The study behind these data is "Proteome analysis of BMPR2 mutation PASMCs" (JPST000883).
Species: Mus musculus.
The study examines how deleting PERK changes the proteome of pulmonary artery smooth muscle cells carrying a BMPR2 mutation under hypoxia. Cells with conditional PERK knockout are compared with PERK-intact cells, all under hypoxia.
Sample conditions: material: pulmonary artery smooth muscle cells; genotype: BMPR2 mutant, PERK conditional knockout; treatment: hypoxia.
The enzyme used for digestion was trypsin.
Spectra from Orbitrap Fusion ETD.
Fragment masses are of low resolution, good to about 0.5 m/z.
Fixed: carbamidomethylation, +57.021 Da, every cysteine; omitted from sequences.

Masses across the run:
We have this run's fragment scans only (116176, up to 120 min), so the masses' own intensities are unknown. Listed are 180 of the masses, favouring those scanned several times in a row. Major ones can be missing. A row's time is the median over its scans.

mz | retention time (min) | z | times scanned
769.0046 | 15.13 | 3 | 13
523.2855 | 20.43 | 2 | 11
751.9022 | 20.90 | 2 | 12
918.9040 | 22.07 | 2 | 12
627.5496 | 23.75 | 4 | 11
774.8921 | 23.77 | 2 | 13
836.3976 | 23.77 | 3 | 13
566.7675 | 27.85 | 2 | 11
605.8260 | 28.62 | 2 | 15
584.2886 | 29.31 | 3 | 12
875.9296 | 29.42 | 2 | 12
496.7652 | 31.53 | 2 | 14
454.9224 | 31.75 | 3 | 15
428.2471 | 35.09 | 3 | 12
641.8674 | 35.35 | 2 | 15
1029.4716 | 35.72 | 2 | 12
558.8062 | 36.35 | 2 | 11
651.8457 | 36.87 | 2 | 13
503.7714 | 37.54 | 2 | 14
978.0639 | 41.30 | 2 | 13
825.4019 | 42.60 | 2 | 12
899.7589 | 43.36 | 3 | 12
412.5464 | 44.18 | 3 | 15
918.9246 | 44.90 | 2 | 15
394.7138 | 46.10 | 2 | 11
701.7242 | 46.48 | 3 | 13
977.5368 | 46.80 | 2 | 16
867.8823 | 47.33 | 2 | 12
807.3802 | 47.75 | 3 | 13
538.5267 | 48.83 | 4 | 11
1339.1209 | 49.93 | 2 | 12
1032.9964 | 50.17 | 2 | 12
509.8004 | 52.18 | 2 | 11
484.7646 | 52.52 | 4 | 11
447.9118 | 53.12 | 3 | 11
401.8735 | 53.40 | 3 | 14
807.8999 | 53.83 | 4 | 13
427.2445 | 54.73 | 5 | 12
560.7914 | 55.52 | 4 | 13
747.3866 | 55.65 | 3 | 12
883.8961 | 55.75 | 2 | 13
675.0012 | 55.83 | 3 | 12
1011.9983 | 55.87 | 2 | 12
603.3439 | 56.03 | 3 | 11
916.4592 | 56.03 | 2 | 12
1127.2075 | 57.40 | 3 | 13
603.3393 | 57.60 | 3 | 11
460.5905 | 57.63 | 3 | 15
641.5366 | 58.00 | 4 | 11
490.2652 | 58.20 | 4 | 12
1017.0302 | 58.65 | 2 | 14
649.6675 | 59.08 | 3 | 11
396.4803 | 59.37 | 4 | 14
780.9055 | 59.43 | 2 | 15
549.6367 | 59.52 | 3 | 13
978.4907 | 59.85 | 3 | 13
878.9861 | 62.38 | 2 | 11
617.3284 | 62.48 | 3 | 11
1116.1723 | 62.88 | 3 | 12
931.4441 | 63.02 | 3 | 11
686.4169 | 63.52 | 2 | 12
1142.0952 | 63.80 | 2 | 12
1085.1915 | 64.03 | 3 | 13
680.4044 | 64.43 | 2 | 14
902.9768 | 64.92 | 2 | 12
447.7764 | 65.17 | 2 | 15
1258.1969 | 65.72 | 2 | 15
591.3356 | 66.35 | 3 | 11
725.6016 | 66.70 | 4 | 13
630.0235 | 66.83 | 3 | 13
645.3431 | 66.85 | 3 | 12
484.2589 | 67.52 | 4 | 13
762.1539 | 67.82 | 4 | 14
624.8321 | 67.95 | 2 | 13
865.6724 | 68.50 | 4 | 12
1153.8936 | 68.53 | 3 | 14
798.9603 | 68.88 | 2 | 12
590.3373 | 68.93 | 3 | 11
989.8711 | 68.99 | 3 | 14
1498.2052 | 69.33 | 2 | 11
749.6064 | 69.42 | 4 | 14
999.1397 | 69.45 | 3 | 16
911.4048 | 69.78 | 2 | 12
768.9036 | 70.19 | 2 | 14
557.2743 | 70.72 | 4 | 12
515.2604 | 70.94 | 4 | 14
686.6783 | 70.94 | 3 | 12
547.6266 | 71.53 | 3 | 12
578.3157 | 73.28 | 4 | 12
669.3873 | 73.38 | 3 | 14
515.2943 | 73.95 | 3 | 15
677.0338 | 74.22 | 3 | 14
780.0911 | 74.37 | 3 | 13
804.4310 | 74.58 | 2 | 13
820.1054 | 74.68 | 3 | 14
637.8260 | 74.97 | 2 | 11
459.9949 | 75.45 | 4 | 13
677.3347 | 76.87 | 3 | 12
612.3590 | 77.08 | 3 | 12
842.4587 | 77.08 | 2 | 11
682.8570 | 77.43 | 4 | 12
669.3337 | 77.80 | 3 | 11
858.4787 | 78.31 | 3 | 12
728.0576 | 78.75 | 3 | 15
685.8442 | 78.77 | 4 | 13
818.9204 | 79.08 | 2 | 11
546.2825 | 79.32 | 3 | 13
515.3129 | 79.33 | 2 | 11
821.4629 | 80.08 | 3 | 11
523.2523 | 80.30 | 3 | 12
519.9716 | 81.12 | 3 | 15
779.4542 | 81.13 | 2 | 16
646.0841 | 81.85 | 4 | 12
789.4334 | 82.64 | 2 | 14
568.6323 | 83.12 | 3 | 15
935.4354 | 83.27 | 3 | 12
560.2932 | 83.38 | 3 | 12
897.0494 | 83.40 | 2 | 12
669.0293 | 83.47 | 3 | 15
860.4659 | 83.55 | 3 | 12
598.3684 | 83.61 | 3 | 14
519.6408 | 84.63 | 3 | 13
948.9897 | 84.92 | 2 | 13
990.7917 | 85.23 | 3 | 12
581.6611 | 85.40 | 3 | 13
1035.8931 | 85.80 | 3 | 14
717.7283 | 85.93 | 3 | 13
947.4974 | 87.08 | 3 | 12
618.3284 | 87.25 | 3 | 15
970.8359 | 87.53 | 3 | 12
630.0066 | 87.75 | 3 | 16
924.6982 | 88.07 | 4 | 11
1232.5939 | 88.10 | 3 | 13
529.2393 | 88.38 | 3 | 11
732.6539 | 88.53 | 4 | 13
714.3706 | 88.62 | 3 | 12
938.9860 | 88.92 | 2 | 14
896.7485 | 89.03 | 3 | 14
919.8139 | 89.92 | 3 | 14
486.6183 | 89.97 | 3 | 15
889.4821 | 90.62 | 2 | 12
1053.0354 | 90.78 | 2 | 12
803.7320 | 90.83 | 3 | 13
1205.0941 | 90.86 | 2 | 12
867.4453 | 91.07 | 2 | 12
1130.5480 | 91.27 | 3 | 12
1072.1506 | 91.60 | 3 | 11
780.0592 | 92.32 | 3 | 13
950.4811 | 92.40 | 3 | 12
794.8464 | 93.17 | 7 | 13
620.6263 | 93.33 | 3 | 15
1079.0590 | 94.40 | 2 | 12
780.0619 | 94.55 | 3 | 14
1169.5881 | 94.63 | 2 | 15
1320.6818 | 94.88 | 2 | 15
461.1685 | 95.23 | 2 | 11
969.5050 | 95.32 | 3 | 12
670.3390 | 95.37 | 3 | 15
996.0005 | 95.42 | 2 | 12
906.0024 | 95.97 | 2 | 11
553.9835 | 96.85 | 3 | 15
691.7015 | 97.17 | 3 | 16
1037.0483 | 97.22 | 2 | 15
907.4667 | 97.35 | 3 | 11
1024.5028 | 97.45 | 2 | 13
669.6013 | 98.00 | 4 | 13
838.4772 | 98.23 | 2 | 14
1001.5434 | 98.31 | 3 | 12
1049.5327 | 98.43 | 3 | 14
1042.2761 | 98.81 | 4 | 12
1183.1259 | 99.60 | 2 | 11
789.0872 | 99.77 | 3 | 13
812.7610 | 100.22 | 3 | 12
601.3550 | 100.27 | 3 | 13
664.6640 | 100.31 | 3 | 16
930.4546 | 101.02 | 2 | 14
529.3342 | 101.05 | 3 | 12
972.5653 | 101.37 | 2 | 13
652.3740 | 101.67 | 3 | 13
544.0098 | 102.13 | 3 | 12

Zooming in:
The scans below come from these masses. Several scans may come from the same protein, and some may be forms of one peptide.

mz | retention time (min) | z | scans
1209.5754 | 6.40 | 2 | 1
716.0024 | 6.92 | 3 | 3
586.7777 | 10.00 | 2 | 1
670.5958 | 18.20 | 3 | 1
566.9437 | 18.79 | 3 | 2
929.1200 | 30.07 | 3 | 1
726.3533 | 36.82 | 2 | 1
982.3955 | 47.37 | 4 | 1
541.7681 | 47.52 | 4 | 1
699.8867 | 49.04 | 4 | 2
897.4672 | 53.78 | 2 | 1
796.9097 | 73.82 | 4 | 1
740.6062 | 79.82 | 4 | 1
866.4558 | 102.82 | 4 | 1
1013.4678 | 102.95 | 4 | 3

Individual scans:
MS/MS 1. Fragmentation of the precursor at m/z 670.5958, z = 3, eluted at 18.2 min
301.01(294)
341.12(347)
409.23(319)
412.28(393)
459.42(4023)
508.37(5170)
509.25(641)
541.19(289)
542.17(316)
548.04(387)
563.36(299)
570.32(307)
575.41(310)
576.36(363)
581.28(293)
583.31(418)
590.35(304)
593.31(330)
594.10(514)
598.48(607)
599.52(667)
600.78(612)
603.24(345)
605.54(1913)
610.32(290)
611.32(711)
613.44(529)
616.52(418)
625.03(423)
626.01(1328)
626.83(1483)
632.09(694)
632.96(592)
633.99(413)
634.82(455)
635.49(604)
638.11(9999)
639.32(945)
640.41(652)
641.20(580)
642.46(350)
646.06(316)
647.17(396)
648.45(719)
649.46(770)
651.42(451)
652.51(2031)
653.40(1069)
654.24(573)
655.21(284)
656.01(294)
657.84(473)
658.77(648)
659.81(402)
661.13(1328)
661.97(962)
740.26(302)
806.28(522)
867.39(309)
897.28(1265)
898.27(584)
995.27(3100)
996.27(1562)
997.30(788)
Interpretation: GEDDYYTDGEESSDDGKK
Conf.: 0.60
Source protein: Cilia- and flagella-associated protein 97 (Cfap97, Q6ZPR1), if the peptide is right
Fragment assignments:
301.01(294) "?"
341.12(347) "?"
409.23(319) "?"
412.28(393) "?"
459.42(4023) "?"
508.37(5170) "b9²⁺"
509.25(641) "?"
541.19(289) "?"
542.17(316) "?"
548.04(387) "?"
563.36(299) "?"
570.32(307) "?"
575.41(310) "?"
576.36(363) "?"
581.28(293) "?"
583.31(418) "?"
590.35(304) "?"
593.31(330) "?"
594.10(514) "?"
598.48(607) "?"
599.52(667) "?"
600.78(612) "?"
603.24(345) "?"
605.54(1913) "?"
610.32(290) "?"
611.32(711) "?"
613.44(529) "?"
616.52(418) "?"
625.03(423) "?"
626.01(1328) "?"
626.83(1483) "?"
632.09(694) "?"
632.96(592) "?"
633.99(413) "?"
634.82(455) "?"
635.49(604) "?"
638.11(9999) "b11²⁺"
639.32(945) "?"
640.41(652) "?"
641.20(580) "?"
642.46(350) "?"
646.06(316) "?"
647.17(396) "?"
648.45(719) "?"
649.46(770) "y6"
651.42(451) "?"
652.51(2031) "?"
653.40(1069) "?"
654.24(573) "?"
655.21(284) "?"
656.01(294) "?"
657.84(473) "?"
658.77(648) "?"
659.81(402) "?"
661.13(1328) "?"
661.97(962) "?"
740.26(302) "?"
806.28(522) "?"
867.39(309) "?"
897.28(1265) "?"
898.27(584) "?"
995.27(3100) "?"
996.27(1562) "?"
997.30(788) "?"

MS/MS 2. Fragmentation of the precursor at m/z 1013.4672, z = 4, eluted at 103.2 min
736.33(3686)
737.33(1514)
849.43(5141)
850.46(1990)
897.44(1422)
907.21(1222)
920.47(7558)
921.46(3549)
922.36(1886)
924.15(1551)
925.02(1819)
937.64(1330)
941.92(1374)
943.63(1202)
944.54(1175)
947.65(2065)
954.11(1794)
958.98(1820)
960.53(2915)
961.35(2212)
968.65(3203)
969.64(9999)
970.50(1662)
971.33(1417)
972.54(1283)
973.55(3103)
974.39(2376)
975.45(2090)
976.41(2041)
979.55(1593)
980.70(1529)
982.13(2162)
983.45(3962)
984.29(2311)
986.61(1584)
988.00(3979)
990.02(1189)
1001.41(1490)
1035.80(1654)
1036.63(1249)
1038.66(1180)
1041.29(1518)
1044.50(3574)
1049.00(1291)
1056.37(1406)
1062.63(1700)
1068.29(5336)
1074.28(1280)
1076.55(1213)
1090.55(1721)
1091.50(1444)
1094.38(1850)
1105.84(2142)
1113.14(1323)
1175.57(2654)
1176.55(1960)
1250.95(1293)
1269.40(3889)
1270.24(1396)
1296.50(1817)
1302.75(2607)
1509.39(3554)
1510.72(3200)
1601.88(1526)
Interpretation: GILGYTEDQVVSCDFNSNSHSSTFDAGAGIALNDNFVK isolated at M+1
Conf.: 0.35
Other candidates: GILGYTEDQVVSCDFN[Deamidated]SNSHSSTFDAGAGIALNDNFVK, 0.05; GILGYTEDQVVSCDFNSN[Deamidated]SHSSTFDAGAGIALNDNFVK, 0.05
Source protein: Glyceraldehyde-3-phosphate dehydrogenase (Gapdh, P16858), if the peptide is right
Fragment assignments (best match):
736.33(3686) "y6"
737.33(1514) "y6 iso1"
849.43(5141) "y7 or b8"
850.46(1990) "?"
897.44(1422) "?"
907.21(1222) "?"
920.47(7558) "y8"
921.46(3549) "y8 iso1"
922.36(1886) "?"
924.15(1551) "?"
925.02(1819) "?"
937.64(1330) "?"
941.92(1374) "?"
943.63(1202) "?"
944.54(1175) "?"
947.65(2065) "?"
954.11(1794) "?"
958.98(1820) "?"
960.53(2915) "?"
961.35(2212) "?"
968.65(3203) "?"
969.64(9999) "?"
970.50(1662) "?"
971.33(1417) "?"
972.54(1283) "?"
973.55(3103) "?"
974.39(2376) "?"
975.45(2090) "?"
976.41(2041) "?"
979.55(1593) "?"
980.70(1529) "?"
982.13(2162) "?"
983.45(3962) "?"
984.29(2311) "?"
986.61(1584) "?"
988.00(3979) "?"
990.02(1189) "?"
1001.41(1490) "?"
1035.80(1654) "?"
1036.63(1249) "?"
1038.66(1180) "?"
1041.29(1518) "?"
1044.50(3574) "?"
1049.00(1291) "?"
1056.37(1406) "?"
1062.63(1700) "?"
1068.29(5336) "?"
1074.28(1280) "?"
1076.55(1213) "b10"
1090.55(1721) "y10"
1091.50(1444) "y10 iso1"
1094.38(1850) "?"
1105.84(2142) "?"
1113.14(1323) "?"
1175.57(2654) "b11"
1176.55(1960) "b11 iso1"
1250.95(1293) "?"
1269.40(3889) "?"
1270.24(1396) "?"
1296.50(1817) "?"
1302.75(2607) "?"
1509.39(3554) "b29²⁺"
1510.72(3200) "?"
1601.88(1526) "?"

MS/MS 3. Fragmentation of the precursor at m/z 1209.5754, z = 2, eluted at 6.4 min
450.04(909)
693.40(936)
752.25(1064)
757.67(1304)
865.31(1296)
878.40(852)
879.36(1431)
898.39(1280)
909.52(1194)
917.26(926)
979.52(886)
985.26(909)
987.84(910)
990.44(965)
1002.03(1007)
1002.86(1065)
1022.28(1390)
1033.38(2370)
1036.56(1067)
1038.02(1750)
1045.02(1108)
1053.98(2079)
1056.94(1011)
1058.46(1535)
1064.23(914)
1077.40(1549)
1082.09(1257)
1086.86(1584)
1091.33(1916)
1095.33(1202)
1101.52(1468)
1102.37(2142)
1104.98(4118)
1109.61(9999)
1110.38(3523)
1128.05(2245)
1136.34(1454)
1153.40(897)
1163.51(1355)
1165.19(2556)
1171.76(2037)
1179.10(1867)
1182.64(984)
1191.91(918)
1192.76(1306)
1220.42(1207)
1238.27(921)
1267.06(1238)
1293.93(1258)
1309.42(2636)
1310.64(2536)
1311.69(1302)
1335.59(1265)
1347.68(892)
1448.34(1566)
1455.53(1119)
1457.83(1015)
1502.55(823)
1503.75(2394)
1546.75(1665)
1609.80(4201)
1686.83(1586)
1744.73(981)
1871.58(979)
Interpretation: GSKGGHGAASPSDKGAHPSGGADDVAK
Conf.: 0.90
Source protein: Cytoskeleton-associated protein 4 (Ckap4, Q8BMK4)
Fragment assignments:
450.04(909) "?"
693.40(936) "?"
752.25(1064) "?"
757.67(1304) "?"
865.31(1296) "?"
878.40(852) "?"
879.36(1431) "a11"
898.39(1280) "y10-H2O"
909.52(1194) "?"
917.26(926) "?"
979.52(886) "?"
985.26(909) "?"
987.84(910) "?"
990.44(965) "?"
1002.03(1007) "?"
1002.86(1065) "?"
1022.28(1390) "?"
1033.38(2370) "?"
1036.56(1067) "?"
1038.02(1750) "?"
1045.02(1108) "y23²⁺"
1053.98(2079) "?"
1056.94(1011) "?"
1058.46(1535) "?"
1064.23(914) "?"
1077.40(1549) "?"
1082.09(1257) "?"
1086.86(1584) "?"
1091.33(1916) "?"
1095.33(1202) "?"
1101.52(1468) "?"
1102.37(2142) "?"
1104.98(4118) "?"
1109.61(9999) "b13"
1110.38(3523) "?"
1128.05(2245) "?"
1136.34(1454) "?"
1153.40(897) "?"
1163.51(1355) "y13-H2O"
1165.19(2556) "?"
1171.76(2037) "?"
1179.10(1867) "?"
1182.64(984) "?"
1191.91(918) "?"
1192.76(1306) "?"
1220.42(1207) "?"
1238.27(921) "?"
1267.06(1238) "?"
1293.93(1258) "?"
1309.42(2636) "?"
1310.64(2536) "?"
1311.69(1302) "?"
1335.59(1265) "?"
1347.68(892) "b16-H2O"
1448.34(1566) "?"
1455.53(1119) "?"
1457.83(1015) "?"
1502.55(823) "?"
1503.75(2394) "?"
1546.75(1665) "?"
1609.80(4201) "?"
1686.83(1586) "b19"
1744.73(981) "?"
1871.58(979) "?"

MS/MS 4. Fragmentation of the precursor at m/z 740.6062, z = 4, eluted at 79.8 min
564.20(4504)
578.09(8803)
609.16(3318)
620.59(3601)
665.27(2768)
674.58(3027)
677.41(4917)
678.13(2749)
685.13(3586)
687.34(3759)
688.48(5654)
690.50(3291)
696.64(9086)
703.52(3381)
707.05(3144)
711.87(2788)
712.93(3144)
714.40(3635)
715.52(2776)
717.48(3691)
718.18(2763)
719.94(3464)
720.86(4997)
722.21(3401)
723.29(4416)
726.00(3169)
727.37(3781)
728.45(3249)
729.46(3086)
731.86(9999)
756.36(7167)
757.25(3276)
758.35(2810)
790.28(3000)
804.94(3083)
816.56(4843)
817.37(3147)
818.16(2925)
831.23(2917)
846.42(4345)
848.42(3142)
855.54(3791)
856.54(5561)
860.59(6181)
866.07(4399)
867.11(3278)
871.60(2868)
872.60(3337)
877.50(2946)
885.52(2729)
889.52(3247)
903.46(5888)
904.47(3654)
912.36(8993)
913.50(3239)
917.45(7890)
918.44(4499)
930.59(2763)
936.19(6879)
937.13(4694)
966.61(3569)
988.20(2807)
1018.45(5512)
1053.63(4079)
Interpretation: DPTNIKWGEAGAEYVVESTGVFTTMEK
Conf.: 0.90
Source protein: Glyceraldehyde-3-phosphate dehydrogenase (Gapdh, P16858)
Fragment assignments:
564.20(4504) "?"
578.09(8803) "?"
609.16(3318) "y5"
620.59(3601) "?"
665.27(2768) "?"
674.58(3027) "?"
677.41(4917) "?"
678.13(2749) "?"
685.13(3586) "?"
687.34(3759) "?"
688.48(5654) "?"
690.50(3291) "?"
696.64(9086) "?"
703.52(3381) "?"
707.05(3144) "?"
711.87(2788) "?"
712.93(3144) "?"
714.40(3635) "y13²⁺"
715.52(2776) "?"
717.48(3691) "?"
718.18(2763) "?"
719.94(3464) "?"
720.86(4997) "?"
722.21(3401) "?"
723.29(4416) "?"
726.00(3169) "?"
727.37(3781) "?"
728.45(3249) "?"
729.46(3086) "?"
731.86(9999) "?"
756.36(7167) "y6"
757.25(3276) "y6 iso1"
758.35(2810) "?"
790.28(3000) "?"
804.94(3083) "?"
816.56(4843) "b15²⁺"
817.37(3147) "?"
818.16(2925) "?"
831.23(2917) "?"
846.42(4345) "?"
848.42(3142) "?"
855.54(3791) "y7 or b7"
856.54(5561) "?"
860.59(6181) "y15²⁺"
866.07(4399) "b16²⁺"
867.11(3278) "?"
871.60(2868) "?"
872.60(3337) "?"
877.50(2946) "?"
885.52(2729) "?"
889.52(3247) "?"
903.46(5888) "?"
904.47(3654) "?"
912.36(8993) "y8 or b8"
913.50(3239) "?"
917.45(7890) "?"
918.44(4499) "?"
930.59(2763) "b17²⁺"
936.19(6879) "?"
937.13(4694) "?"
966.61(3569) "?"
988.20(2807) "?"
1018.45(5512) "?"
1053.63(4079) "?"

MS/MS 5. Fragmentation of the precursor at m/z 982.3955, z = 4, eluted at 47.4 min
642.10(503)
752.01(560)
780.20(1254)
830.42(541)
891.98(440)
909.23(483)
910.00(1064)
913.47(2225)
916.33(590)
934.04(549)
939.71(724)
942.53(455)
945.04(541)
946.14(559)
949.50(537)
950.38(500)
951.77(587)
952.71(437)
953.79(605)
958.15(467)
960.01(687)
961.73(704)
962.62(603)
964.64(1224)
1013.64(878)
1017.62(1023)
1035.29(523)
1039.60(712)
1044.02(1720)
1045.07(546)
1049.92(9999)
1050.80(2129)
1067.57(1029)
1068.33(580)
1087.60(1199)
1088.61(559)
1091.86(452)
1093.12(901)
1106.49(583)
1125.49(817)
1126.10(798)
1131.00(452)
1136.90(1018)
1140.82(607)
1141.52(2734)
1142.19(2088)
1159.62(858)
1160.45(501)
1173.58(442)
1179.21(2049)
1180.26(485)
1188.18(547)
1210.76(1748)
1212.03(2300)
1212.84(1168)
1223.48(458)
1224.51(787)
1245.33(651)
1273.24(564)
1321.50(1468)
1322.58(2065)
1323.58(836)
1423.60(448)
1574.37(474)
Interpretation: YEVCDIPQCSEVECMTCNGESYRGPMDHTESGK isolated at M+1
Conf.: 0.80
Source protein: Hepatocyte growth factor (Hgf, Q08048), if the peptide is right
Fragment assignments:
642.10(503) "?"
752.01(560) "?"
780.20(1254) "b6"
830.42(541) "?"
891.98(440) "?"
909.23(483) "?"
910.00(1064) "?"
913.47(2225) "?"
916.33(590) "?"
934.04(549) "?"
939.71(724) "?"
942.53(455) "?"
945.04(541) "?"
946.14(559) "?"
949.50(537) "?"
950.38(500) "?"
951.77(587) "?"
952.71(437) "?"
953.79(605) "?"
958.15(467) "?"
960.01(687) "?"
961.73(704) "?"
962.62(603) "?"
964.64(1224) "?"
1013.64(878) "y18²⁺"
1017.62(1023) "?"
1035.29(523) "?"
1039.60(712) "?"
1044.02(1720) "?"
1045.07(546) "?"
1049.92(9999) "?"
1050.80(2129) "?"
1067.57(1029) "?"
1068.33(580) "?"
1087.60(1199) "?"
1088.61(559) "?"
1091.86(452) "?"
1093.12(901) "?"
1106.49(583) "?"
1125.49(817) "y29³⁺"
1126.10(798) "?"
1131.00(452) "?"
1136.90(1018) "?"
1140.82(607) "?"
1141.52(2734) "?"
1142.19(2088) "?"
1159.62(858) "?"
1160.45(501) "?"
1173.58(442) "?"
1179.21(2049) "y30³⁺"
1180.26(485) "?"
1188.18(547) "?"
1210.76(1748) "?"
1212.03(2300) "y31³⁺"
1212.84(1168) "?"
1223.48(458) "y21²⁺"
1224.51(787) "?"
1245.33(651) "?"
1273.24(564) "y22²⁺"
1321.50(1468) "?"
1322.58(2065) "?"
1323.58(836) "?"
1423.60(448) "?"
1574.37(474) "?"

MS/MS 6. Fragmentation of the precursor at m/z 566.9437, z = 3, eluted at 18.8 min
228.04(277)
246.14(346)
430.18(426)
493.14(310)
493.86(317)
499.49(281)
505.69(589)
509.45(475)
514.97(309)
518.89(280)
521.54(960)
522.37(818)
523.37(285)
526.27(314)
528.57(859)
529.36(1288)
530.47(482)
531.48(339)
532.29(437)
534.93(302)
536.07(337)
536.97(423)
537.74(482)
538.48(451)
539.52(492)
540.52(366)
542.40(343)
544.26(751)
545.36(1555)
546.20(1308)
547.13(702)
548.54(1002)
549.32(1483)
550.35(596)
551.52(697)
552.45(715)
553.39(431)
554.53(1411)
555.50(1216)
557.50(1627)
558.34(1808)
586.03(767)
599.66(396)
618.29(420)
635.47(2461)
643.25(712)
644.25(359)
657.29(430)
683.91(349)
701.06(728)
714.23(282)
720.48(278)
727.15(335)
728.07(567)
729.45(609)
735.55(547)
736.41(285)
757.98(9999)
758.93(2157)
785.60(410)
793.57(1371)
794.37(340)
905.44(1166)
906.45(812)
Interpretation: LAGGMARPCAAGGPADAR
Conf.: 0.99
Source protein: Pentraxin-related protein PTX3 (Ptx3, P48759)
Fragment assignments:
228.04(277) "?"
246.14(346) "y2"
430.18(426) "b5"
493.14(310) "?"
493.86(317) "?"
499.49(281) "?"
505.69(589) "?"
509.45(475) "?"
514.97(309) "?"
518.89(280) "?"
521.54(960) "y11²⁺"
522.37(818) "?"
523.37(285) "?"
526.27(314) "?"
528.57(859) "b11²⁺"
529.36(1288) "y5 or y17³⁺"
530.47(482) "?"
531.48(339) "?"
532.29(437) "?"
534.93(302) "?"
536.07(337) "?"
536.97(423) "?"
537.74(482) "?"
538.48(451) "?"
539.52(492) "?"
540.52(366) "?"
542.40(343) "?"
544.26(751) "?"
545.36(1555) "?"
546.20(1308) "?"
547.13(702) "?"
548.54(1002) "?"
549.32(1483) "?"
550.35(596) "?"
551.52(697) "?"
552.45(715) "?"
553.39(431) "?"
554.53(1411) "?"
555.50(1216) "?"
557.50(1627) "b12²⁺"
558.34(1808) "?"
586.03(767) "?"
599.66(396) "?"
618.29(420) "?"
635.47(2461) "y13²⁺"
643.25(712) "y7"
644.25(359) "y7 iso1"
657.29(430) "b7"
683.91(349) "?"
701.06(728) "?"
714.23(282) "y8"
720.48(278) "?"
727.15(335) "?"
728.07(567) "?"
729.45(609) "y15²⁺"
735.55(547) "?"
736.41(285) "?"
757.98(9999) "y16²⁺"
758.93(2157) "?"
785.60(410) "?"
793.57(1371) "y17²⁺"
794.37(340) "?"
905.44(1166) "?"
906.45(812) "?"

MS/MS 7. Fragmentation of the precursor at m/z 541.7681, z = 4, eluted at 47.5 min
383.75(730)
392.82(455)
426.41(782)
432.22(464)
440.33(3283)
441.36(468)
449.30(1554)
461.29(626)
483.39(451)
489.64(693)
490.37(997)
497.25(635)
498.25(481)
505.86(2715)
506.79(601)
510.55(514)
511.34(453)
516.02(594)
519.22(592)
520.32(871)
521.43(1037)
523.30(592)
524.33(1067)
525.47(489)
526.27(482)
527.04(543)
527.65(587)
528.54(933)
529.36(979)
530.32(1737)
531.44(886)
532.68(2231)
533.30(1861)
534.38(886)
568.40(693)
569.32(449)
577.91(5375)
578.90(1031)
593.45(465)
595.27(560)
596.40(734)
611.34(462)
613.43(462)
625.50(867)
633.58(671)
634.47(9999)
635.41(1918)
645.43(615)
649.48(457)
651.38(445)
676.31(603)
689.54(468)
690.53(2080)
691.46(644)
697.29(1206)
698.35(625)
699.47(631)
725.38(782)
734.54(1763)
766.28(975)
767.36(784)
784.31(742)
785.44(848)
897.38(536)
Interpretation: HTESLESLLSKSQEYEQR
Conf.: 0.99
Source protein: Cytoskeleton-associated protein 4 (Ckap4, Q8BMK4)
Fragment assignments:
383.75(730) "?"
392.82(455) "?"
426.41(782) "?"
432.22(464) "y3"
440.33(3283) "?"
441.36(468) "?"
449.30(1554) "b8²⁺"
461.29(626) "?"
483.39(451) "?"
489.64(693) "?"
490.37(997) "?"
497.25(635) "?"
498.25(481) "?"
505.86(2715) "b9²⁺"
506.79(601) "?"
510.55(514) "?"
511.34(453) "?"
516.02(594) "?"
519.22(592) "?"
520.32(871) "?"
521.43(1037) "?"
523.30(592) "?"
524.33(1067) "?"
525.47(489) "?"
526.27(482) "?"
527.04(543) "?"
527.65(587) "?"
528.54(933) "?"
529.36(979) "?"
530.32(1737) "?"
531.44(886) "?"
532.68(2231) "?"
533.30(1861) "y13³⁺"
534.38(886) "?"
568.40(693) "b5"
569.32(449) "?"
577.91(5375) "y9²⁺"
578.90(1031) "?"
593.45(465) "?"
595.27(560) "y4"
596.40(734) "?"
611.34(462) "?"
613.43(462) "?"
625.50(867) "y10-H2O²⁺"
633.58(671) "?"
634.47(9999) "y10²⁺"
635.41(1918) "?"
645.43(615) "?"
649.48(457) "?"
651.38(445) "?"
676.31(603) "?"
689.54(468) "?"
690.53(2080) "?"
691.46(644) "?"
697.29(1206) "b6"
698.35(625) "b6 iso1"
699.47(631) "?"
725.38(782) "?"
734.54(1763) "y12²⁺"
766.28(975) "b7-H2O"
767.36(784) "?"
784.31(742) "b7"
785.44(848) "b14²⁺"
897.38(536) "b8"

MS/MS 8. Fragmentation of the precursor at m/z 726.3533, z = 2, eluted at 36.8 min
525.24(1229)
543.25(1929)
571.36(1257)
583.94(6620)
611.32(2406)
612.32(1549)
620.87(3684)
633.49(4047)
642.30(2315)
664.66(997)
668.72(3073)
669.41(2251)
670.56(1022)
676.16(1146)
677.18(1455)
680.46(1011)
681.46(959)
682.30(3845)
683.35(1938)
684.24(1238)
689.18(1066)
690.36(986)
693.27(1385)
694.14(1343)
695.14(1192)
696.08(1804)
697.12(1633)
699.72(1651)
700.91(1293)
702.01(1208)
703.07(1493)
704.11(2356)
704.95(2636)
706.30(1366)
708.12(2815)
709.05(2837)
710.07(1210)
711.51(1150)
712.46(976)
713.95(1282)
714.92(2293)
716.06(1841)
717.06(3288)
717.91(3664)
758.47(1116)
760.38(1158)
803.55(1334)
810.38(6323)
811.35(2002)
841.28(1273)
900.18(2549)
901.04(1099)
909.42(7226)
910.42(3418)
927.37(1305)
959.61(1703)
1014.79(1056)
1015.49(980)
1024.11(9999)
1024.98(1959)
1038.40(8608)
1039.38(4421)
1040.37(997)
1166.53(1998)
Interpretation: DAVKEVQASMMSR
Conf.: 0.99
Source protein: Cytoskeleton-associated protein 4 (Ckap4, Q8BMK4)
Fragment assignments:
525.24(1229) "b5-H2O"
543.25(1929) "b5"
571.36(1257) "?"
583.94(6620) "y10²⁺"
611.32(2406) "y5"
612.32(1549) "?"
620.87(3684) "?"
633.49(4047) "y11²⁺"
642.30(2315) "b6"
664.66(997) "?"
668.72(3073) "y12²⁺"
669.41(2251) "?"
670.56(1022) "?"
676.16(1146) "?"
677.18(1455) "?"
680.46(1011) "?"
681.46(959) "?"
682.30(3845) "y6"
683.35(1938) "y6 iso1"
684.24(1238) "?"
689.18(1066) "?"
690.36(986) "?"
693.27(1385) "?"
694.14(1343) "?"
695.14(1192) "?"
696.08(1804) "?"
697.12(1633) "?"
699.72(1651) "?"
700.91(1293) "?"
702.01(1208) "?"
703.07(1493) "?"
704.11(2356) "?"
704.95(2636) "?"
706.30(1366) "?"
708.12(2815) "?"
709.05(2837) "?"
710.07(1210) "?"
711.51(1150) "?"
712.46(976) "?"
713.95(1282) "?"
714.92(2293) "?"
716.06(1841) "?"
717.06(3288) "prec-H2O²⁺"
717.91(3664) "?"
758.47(1116) "?"
760.38(1158) "?"
803.55(1334) "?"
810.38(6323) "y7"
811.35(2002) "y7 iso1"
841.28(1273) "?"
900.18(2549) "?"
901.04(1099) "?"
909.42(7226) "y8"
910.42(3418) "y8 iso1"
927.37(1305) "?"
959.61(1703) "?"
1014.79(1056) "?"
1015.49(980) "?"
1024.11(9999) "?"
1024.98(1959) "?"
1038.40(8608) "y9"
1039.38(4421) "y9 iso1"
1040.37(997) "?"
1166.53(1998) "y10"

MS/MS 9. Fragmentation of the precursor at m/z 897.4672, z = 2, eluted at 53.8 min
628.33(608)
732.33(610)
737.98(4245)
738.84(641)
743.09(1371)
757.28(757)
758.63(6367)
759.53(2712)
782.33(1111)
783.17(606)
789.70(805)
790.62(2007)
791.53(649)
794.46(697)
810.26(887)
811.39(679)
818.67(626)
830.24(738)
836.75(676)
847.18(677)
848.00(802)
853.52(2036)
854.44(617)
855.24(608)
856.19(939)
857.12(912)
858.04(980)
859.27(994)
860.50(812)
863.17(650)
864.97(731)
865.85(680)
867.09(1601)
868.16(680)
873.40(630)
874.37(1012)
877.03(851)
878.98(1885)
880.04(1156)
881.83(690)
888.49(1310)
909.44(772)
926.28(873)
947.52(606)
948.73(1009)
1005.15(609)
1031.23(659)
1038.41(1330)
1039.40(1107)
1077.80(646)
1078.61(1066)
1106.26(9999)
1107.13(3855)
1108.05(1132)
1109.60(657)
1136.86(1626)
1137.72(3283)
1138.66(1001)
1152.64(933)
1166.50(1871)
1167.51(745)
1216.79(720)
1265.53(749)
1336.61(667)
Relative to scan 8, this peptide measures about 342.23 Da heavier. Shared peaks include scan 8's y7, y8, y9 and y10.
Interpretation: TLKDAVKEVQASMMSR
Conf.: 0.99
Source protein: Cytoskeleton-associated protein 4 (Ckap4, Q8BMK4)
Fragment assignments:
628.33(608) "b6"
732.33(610) "?"
737.98(4245) "?"
738.84(641) "?"
743.09(1371) "?"
757.28(757) "?"
758.63(6367) "?"
759.53(2712) "?"
782.33(1111) "?"
783.17(606) "?"
789.70(805) "?"
790.62(2007) "y14²⁺"
791.53(649) "?"
794.46(697) "?"
810.26(887) "y7"
811.39(679) "?"
818.67(626) "?"
830.24(738) "?"
836.75(676) "?"
847.18(677) "y15²⁺"
848.00(802) "?"
853.52(2036) "?"
854.44(617) "?"
855.24(608) "?"
856.19(939) "?"
857.12(912) "?"
858.04(980) "?"
859.27(994) "?"
860.50(812) "?"
863.17(650) "?"
864.97(731) "?"
865.85(680) "?"
867.09(1601) "?"
868.16(680) "?"
873.40(630) "?"
874.37(1012) "?"
877.03(851) "?"
878.98(1885) "?"
880.04(1156) "?"
881.83(690) "?"
888.49(1310) "prec-H2O²⁺"
909.44(772) "y8"
926.28(873) "?"
947.52(606) "?"
948.73(1009) "?"
1005.15(609) "?"
1031.23(659) "?"
1038.41(1330) "y9"
1039.40(1107) "y9 iso1"
1077.80(646) "?"
1078.61(1066) "?"
1106.26(9999) "?"
1107.13(3855) "?"
1108.05(1132) "?"
1109.60(657) "?"
1136.86(1626) "?"
1137.72(3283) "?"
1138.66(1001) "?"
1152.64(933) "?"
1166.50(1871) "y10"
1167.51(745) "y10 iso1"
1216.79(720) "?"
1265.53(749) "y11"
1336.61(667) "y12"

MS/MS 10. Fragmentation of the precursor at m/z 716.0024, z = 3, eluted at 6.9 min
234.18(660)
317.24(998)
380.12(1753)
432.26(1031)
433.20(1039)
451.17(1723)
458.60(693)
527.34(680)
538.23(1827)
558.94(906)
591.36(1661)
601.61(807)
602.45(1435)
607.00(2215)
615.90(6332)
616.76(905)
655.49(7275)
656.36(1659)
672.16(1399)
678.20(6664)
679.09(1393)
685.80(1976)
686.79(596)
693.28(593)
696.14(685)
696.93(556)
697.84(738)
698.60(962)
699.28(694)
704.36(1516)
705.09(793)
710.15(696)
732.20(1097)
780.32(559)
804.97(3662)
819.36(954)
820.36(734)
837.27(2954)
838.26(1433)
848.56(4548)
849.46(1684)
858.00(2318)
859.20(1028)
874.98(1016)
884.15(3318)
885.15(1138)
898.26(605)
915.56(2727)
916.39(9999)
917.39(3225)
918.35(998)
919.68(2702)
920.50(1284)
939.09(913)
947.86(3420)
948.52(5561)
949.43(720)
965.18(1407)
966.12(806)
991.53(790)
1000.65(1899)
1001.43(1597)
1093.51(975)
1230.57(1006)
Interpretation: GGHGAASPSDKGAHPSGGADDVAK
Conf.: 0.99
Source protein: Cytoskeleton-associated protein 4 (Ckap4, Q8BMK4)
Fragment assignments:
234.18(660) "b3-H2O"
317.24(998) "y3"
380.12(1753) "b5"
432.26(1031) "y4"
433.20(1039) "b6-H2O"
451.17(1723) "b6"
458.60(693) "y10²⁺"
527.34(680) "y11²⁺"
538.23(1827) "b7"
558.94(906) "?"
591.36(1661) "y13²⁺"
601.61(807) "?"
602.45(1435) "?"
607.00(2215) "?"
615.90(6332) "b14²⁺"
616.76(905) "?"
655.49(7275) "y14²⁺"
656.36(1659) "?"
672.16(1399) "?"
678.20(6664) "y22³⁺"
679.09(1393) "?"
685.80(1976) "?"
686.79(596) "?"
693.28(593) "?"
696.14(685) "?"
696.93(556) "?"
697.84(738) "?"
698.60(962) "?"
699.28(694) "?"
704.36(1516) "?"
705.09(793) "?"
710.15(696) "prec-H2O³⁺"
732.20(1097) "y8"
780.32(559) "?"
804.97(3662) "y17²⁺"
819.36(954) "y9"
820.36(734) "?"
837.27(2954) "b10"
838.26(1433) "b10 iso1"
848.56(4548) "y18²⁺"
849.46(1684) "?"
858.00(2318) "b20²⁺"
859.20(1028) "?"
874.98(1016) "y19-H2O²⁺"
884.15(3318) "y19²⁺"
885.15(1138) "?"
898.26(605) "?"
915.56(2727) "b21²⁺"
916.39(9999) "y10"
917.39(3225) "y10 iso1"
918.35(998) "?"
919.68(2702) "y20²⁺"
920.50(1284) "?"
939.09(913) "y21-H2O²⁺"
947.86(3420) "y21²⁺"
948.52(5561) "?"
949.43(720) "?"
965.18(1407) "b22²⁺"
966.12(806) "?"
991.53(790) "b23-H2O²⁺"
1000.65(1899) "b23²⁺"
1001.43(1597) "?"
1093.51(975) "b13"
1230.57(1006) "b14"

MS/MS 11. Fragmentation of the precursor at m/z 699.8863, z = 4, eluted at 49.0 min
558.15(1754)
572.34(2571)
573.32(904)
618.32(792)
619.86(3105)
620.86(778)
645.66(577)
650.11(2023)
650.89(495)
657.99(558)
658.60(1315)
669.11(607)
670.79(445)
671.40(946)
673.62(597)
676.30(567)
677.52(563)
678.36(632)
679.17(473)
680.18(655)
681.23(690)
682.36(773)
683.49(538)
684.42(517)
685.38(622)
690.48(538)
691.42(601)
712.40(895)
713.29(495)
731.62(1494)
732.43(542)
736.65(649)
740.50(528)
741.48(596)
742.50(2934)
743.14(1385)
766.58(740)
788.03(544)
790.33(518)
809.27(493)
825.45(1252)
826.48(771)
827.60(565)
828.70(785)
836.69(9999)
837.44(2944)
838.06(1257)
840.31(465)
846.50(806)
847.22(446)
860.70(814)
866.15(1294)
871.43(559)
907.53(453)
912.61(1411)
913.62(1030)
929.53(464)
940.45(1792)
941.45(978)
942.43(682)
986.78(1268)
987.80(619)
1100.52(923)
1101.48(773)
Interpretation: AENGKLVIN[Deamidated]GKPITIFQERDPTNIK
Conf.: 0.65
Other candidates: AENGKLVINGKPITIFQERDPTN[Deamidated]IK, 0.10; AEN[Deamidated]GKLVINGKPITIFQERDPTNIK, 0.10; AENGKLVINGKPITIFQ[Deamidated]ERDPTNIK, 0.10
These differ only in where the modification sits.
Source protein: Glyceraldehyde-3-phosphate dehydrogenase (Gapdh, P16858)
Fragment assignments (best match):
558.15(1754) "y14³⁺"
572.34(2571) "y5"
573.32(904) "y5 iso1"
618.32(792) "?"
619.86(3105) "y16³⁺"
620.86(778) "?"
645.66(577) "?"
650.11(2023) "?"
650.89(495) "?"
657.99(558) "?"
658.60(1315) "?"
669.11(607) "?"
670.79(445) "?"
671.40(946) "?"
673.62(597) "?"
676.30(567) "?"
677.52(563) "?"
678.36(632) "?"
679.17(473) "?"
680.18(655) "?"
681.23(690) "?"
682.36(773) "?"
683.49(538) "?"
684.42(517) "?"
685.38(622) "?"
690.48(538) "?"
691.42(601) "?"
712.40(895) "b7"
713.29(495) "b7 iso1"
731.62(1494) "y12²⁺"
732.43(542) "?"
736.65(649) "?"
740.50(528) "?"
741.48(596) "?"
742.50(2934) "b20³⁺"
743.14(1385) "?"
766.58(740) "?"
788.03(544) "y13²⁺"
790.33(518) "?"
809.27(493) "?"
825.45(1252) "b8"
826.48(771) "?"
827.60(565) "?"
828.70(785) "?"
836.69(9999) "y14²⁺"
837.44(2944) "?"
838.06(1257) "?"
840.31(465) "?"
846.50(806) "?"
847.22(446) "?"
860.70(814) "?"
866.15(1294) "y23³⁺"
871.43(559) "?"
907.53(453) "?"
912.61(1411) "?"
913.62(1030) "?"
929.53(464) "?"
940.45(1792) "b9"
941.45(978) "b9 iso1"
942.43(682) "?"
986.78(1268) "y17²⁺"
987.80(619) "?"
1100.52(923) "y9"
1101.48(773) "y9 iso1"

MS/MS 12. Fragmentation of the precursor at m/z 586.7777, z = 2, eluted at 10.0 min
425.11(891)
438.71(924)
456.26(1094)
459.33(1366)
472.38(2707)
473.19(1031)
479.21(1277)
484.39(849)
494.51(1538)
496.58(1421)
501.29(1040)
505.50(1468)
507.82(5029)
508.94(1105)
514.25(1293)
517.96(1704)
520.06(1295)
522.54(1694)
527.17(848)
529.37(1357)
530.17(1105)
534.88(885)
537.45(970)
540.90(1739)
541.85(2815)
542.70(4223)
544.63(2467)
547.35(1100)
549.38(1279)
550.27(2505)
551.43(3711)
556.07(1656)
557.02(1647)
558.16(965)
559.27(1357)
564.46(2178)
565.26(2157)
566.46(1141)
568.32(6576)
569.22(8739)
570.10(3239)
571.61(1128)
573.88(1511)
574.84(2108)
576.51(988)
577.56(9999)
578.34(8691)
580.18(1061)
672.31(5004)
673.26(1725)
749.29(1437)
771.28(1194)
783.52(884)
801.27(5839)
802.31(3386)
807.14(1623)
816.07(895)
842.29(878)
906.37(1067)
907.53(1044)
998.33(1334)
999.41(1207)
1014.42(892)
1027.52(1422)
Interpretation: ASGGVESCHIR
Conf.: 0.99
Source protein: Pentraxin-related protein PTX3 (Ptx3, P48759)
Fragment assignments:
425.11(891) "y3"
438.71(924) "?"
456.26(1094) "?"
459.33(1366) "?"
472.38(2707) "?"
473.19(1031) "?"
479.21(1277) "?"
484.39(849) "?"
494.51(1538) "?"
496.58(1421) "?"
501.29(1040) "b6"
505.50(1468) "?"
507.82(5029) "y9²⁺"
508.94(1105) "?"
514.25(1293) "?"
517.96(1704) "?"
520.06(1295) "?"
522.54(1694) "?"
527.17(848) "?"
529.37(1357) "?"
530.17(1105) "?"
534.88(885) "?"
537.45(970) "?"
540.90(1739) "?"
541.85(2815) "?"
542.70(4223) "?"
544.63(2467) "?"
547.35(1100) "?"
549.38(1279) "?"
550.27(2505) "?"
551.43(3711) "y10²⁺"
556.07(1656) "?"
557.02(1647) "?"
558.16(965) "?"
559.27(1357) "?"
564.46(2178) "?"
565.26(2157) "?"
566.46(1141) "?"
568.32(6576) "?"
569.22(8739) "?"
570.10(3239) "?"
571.61(1128) "?"
573.88(1511) "?"
574.84(2108) "?"
576.51(988) "?"
577.56(9999) "prec-H2O²⁺"
578.34(8691) "?"
580.18(1061) "?"
672.31(5004) "y5"
673.26(1725) "y5 iso1"
749.29(1437) "?"
771.28(1194) "?"
783.52(884) "?"
801.27(5839) "y6"
802.31(3386) "y6 iso1"
807.14(1623) "?"
816.07(895) "?"
842.29(878) "?"
906.37(1067) "?"
907.53(1044) "?"
998.33(1334) "b10"
999.41(1207) "?"
1014.42(892) "y9"
1027.52(1422) "?"

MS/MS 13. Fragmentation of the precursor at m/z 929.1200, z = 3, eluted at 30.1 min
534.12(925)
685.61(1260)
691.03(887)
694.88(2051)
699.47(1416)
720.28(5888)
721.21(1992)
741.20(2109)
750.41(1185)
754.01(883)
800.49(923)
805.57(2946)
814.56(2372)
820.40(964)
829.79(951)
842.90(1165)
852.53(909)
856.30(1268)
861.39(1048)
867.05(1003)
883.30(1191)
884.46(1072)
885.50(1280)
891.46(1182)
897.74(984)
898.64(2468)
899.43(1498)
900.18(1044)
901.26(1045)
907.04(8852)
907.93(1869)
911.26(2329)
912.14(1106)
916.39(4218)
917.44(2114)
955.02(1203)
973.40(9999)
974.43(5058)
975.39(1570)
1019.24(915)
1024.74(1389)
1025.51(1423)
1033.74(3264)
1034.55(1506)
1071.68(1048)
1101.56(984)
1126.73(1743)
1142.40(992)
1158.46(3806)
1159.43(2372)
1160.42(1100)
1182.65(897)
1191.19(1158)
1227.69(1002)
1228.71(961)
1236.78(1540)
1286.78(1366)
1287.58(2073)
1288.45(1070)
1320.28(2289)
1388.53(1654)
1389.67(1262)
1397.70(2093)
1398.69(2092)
Interpretation: LTVENSPKQETGITEGQGPVGEEEEK
Conf.: 0.99
Source protein: Density-regulated protein (Denr, Q9CQJ6)
Fragment assignments:
534.12(925) "y4"
685.61(1260) "?"
691.03(887) "?"
694.88(2051) "y13²⁺"
699.47(1416) "b13²⁺"
720.28(5888) "y6"
721.21(1992) "y6 iso1"
741.20(2109) "?"
750.41(1185) "?"
754.01(883) "?"
800.49(923) "?"
805.57(2946) "b15-H2O²⁺"
814.56(2372) "b15²⁺"
820.40(964) "?"
829.79(951) "?"
842.90(1165) "b16²⁺"
852.53(909) "?"
856.30(1268) "?"
861.39(1048) "?"
867.05(1003) "?"
883.30(1191) "?"
884.46(1072) "?"
885.50(1280) "?"
891.46(1182) "?"
897.74(984) "?"
898.64(2468) "?"
899.43(1498) "?"
900.18(1044) "?"
901.26(1045) "?"
907.04(8852) "b17²⁺"
907.93(1869) "?"
911.26(2329) "?"
912.14(1106) "?"
916.39(4218) "y8"
917.44(2114) "y8 iso1"
955.02(1203) "?"
973.40(9999) "y9"
974.43(5058) "y9 iso1"
975.39(1570) "?"
1019.24(915) "?"
1024.74(1389) "?"
1025.51(1423) "?"
1033.74(3264) "b20²⁺"
1034.55(1506) "?"
1071.68(1048) "y20²⁺"
1101.56(984) "y10"
1126.73(1743) "b22²⁺"
1142.40(992) "?"
1158.46(3806) "y11"
1159.43(2372) "y11 iso1"
1160.42(1100) "?"
1182.65(897) "?"
1191.19(1158) "b23²⁺"
1227.69(1002) "b11 or y23-H2O²⁺"
1228.71(961) "?"
1236.78(1540) "y23²⁺"
1286.78(1366) "?"
1287.58(2073) "y12"
1288.45(1070) "y12 iso1"
1320.28(2289) "b25²⁺"
1388.53(1654) "y13"
1389.67(1262) "y13 iso1"
1397.70(2093) "b13"
1398.69(2092) "b13 iso1"

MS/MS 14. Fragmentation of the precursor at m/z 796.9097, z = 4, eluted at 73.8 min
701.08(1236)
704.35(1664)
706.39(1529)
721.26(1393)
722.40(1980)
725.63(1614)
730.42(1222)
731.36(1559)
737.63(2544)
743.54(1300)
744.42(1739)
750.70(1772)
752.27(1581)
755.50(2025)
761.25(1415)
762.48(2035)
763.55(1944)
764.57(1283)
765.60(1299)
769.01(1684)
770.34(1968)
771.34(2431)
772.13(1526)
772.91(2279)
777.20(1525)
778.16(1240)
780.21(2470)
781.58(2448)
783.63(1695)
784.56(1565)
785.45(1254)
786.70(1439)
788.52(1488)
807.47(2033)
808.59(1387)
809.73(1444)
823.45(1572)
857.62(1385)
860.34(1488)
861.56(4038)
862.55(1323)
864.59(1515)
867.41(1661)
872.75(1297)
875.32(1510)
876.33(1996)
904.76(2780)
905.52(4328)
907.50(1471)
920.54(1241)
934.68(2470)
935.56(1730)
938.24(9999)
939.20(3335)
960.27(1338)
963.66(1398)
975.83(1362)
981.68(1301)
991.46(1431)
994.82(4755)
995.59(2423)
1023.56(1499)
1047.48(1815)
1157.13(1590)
Interpretation: unidentified

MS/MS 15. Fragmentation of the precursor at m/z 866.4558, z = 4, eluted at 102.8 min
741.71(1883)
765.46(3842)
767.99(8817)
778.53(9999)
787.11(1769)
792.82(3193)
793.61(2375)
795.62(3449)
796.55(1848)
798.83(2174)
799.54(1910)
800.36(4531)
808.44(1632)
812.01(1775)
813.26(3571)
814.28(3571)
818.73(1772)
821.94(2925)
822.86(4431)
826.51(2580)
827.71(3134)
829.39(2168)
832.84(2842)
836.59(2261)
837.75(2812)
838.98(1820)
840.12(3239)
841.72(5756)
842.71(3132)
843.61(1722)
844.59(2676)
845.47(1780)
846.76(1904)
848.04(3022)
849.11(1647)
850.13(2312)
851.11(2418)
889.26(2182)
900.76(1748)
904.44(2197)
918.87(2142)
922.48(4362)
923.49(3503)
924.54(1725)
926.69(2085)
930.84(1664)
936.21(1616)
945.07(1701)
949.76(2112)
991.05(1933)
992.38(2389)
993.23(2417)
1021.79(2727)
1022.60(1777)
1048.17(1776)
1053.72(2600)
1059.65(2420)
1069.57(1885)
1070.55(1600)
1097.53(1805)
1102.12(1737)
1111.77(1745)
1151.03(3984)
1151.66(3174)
Interpretation: QRDELGQGLQGVEQKVQSLQATFGTFESLLR
Conf.: 0.90
Source protein: Cytoskeleton-associated protein 4 (Ckap4, Q8BMK4)
Fragment assignments:
741.71(1883) "?"
765.46(3842) "?"
767.99(8817) "?"
778.53(9999) "?"
787.11(1769) "?"
792.82(3193) "?"
793.61(2375) "?"
795.62(3449) "?"
796.55(1848) "?"
798.83(2174) "?"
799.54(1910) "?"
800.36(4531) "?"
808.44(1632) "?"
812.01(1775) "?"
813.26(3571) "?"
814.28(3571) "?"
818.73(1772) "?"
821.94(2925) "?"
822.86(4431) "?"
826.51(2580) "?"
827.71(3134) "?"
829.39(2168) "?"
832.84(2842) "?"
836.59(2261) "?"
837.75(2812) "?"
838.98(1820) "?"
840.12(3239) "?"
841.72(5756) "?"
842.71(3132) "?"
843.61(1722) "?"
844.59(2676) "?"
845.47(1780) "?"
846.76(1904) "?"
848.04(3022) "b23³⁺"
849.11(1647) "?"
850.13(2312) "?"
851.11(2418) "?"
889.26(2182) "?"
900.76(1748) "?"
904.44(2197) "?"
918.87(2142) "?"
922.48(4362) "y8"
923.49(3503) "?"
924.54(1725) "?"
926.69(2085) "?"
930.84(1664) "?"
936.21(1616) "?"
945.07(1701) "?"
949.76(2112) "?"
991.05(1933) "b18²⁺"
992.38(2389) "?"
993.23(2417) "?"
1021.79(2727) "?"
1022.60(1777) "?"
1048.17(1776) "?"
1053.72(2600) "?"
1059.65(2420) "?"
1069.57(1885) "y9"
1070.55(1600) "y9 iso1"
1097.53(1805) "?"
1102.12(1737) "?"
1111.77(1745) "b20²⁺"
1151.03(3984) "?"
1151.66(3174) "?"

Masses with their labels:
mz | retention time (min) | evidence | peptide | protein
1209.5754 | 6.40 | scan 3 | GSKGGHGAASPSDKGAHPSGGADDVAK | Ckap4
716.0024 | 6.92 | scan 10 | GGHGAASPSDKGAHPSGGADDVAK | Ckap4
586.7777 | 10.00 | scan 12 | ASGGVESCHIR | Ptx3
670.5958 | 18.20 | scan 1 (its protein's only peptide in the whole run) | GEDDYYTDGEESSDDGKK (uncertain) | Cfap97, if the peptide is right (rests on one peptide)
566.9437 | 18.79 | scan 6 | LAGGMARPCAAGGPADAR | Ptx3
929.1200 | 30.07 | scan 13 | LTVENSPKQETGITEGQGPVGEEEEK | Denr
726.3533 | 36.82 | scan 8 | DAVKEVQASMMSR | Ckap4
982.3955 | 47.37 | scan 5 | YEVCDIPQCSEVECMTCNGESYRGPMDHTESGK isolated at M+1 (uncertain) | Hgf, if the peptide is right
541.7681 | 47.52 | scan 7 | HTESLESLLSKSQEYEQR | Ckap4
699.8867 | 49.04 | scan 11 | AENGKLVIN[Deamidated]GKPITIFQERDPTNIK (site uncertain) | Gapdh
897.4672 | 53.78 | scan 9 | TLKDAVKEVQASMMSR | Ckap4
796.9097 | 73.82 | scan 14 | no label | -
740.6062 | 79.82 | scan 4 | DPTNIKWGEAGAEYVVESTGVFTTMEK | Gapdh
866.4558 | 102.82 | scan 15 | QRDELGQGLQGVEQKVQSLQATFGTFESLLR | Ckap4
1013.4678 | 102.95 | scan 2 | GILGYTEDQVVSCDFNSNSHSSTFDAGAGIALNDNFVK isolated at M+1 (only a guess) | Gapdh, if the peptide is right

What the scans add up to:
- Scans 3, 7, 8, 9, 10 and 15: 6 peptides of Cytoskeleton-associated protein 4 (Ckap4, Q8BMK4). These scans cover residues 8-34, 126-156, 268-283 and 410-427 of its 575 residues.
- Scans 4 and 11: 2 peptides of Glyceraldehyde-3-phosphate dehydrogenase (Gapdh, P16858). These scans cover residues 60-105 of its 333 residues. Scan 2 may belong here too.
- Scans 6 and 12: 2 peptides of Pentraxin-related protein PTX3 (Ptx3, P48759). These scans cover residues 95-112 and 350-360 of its 381 residues.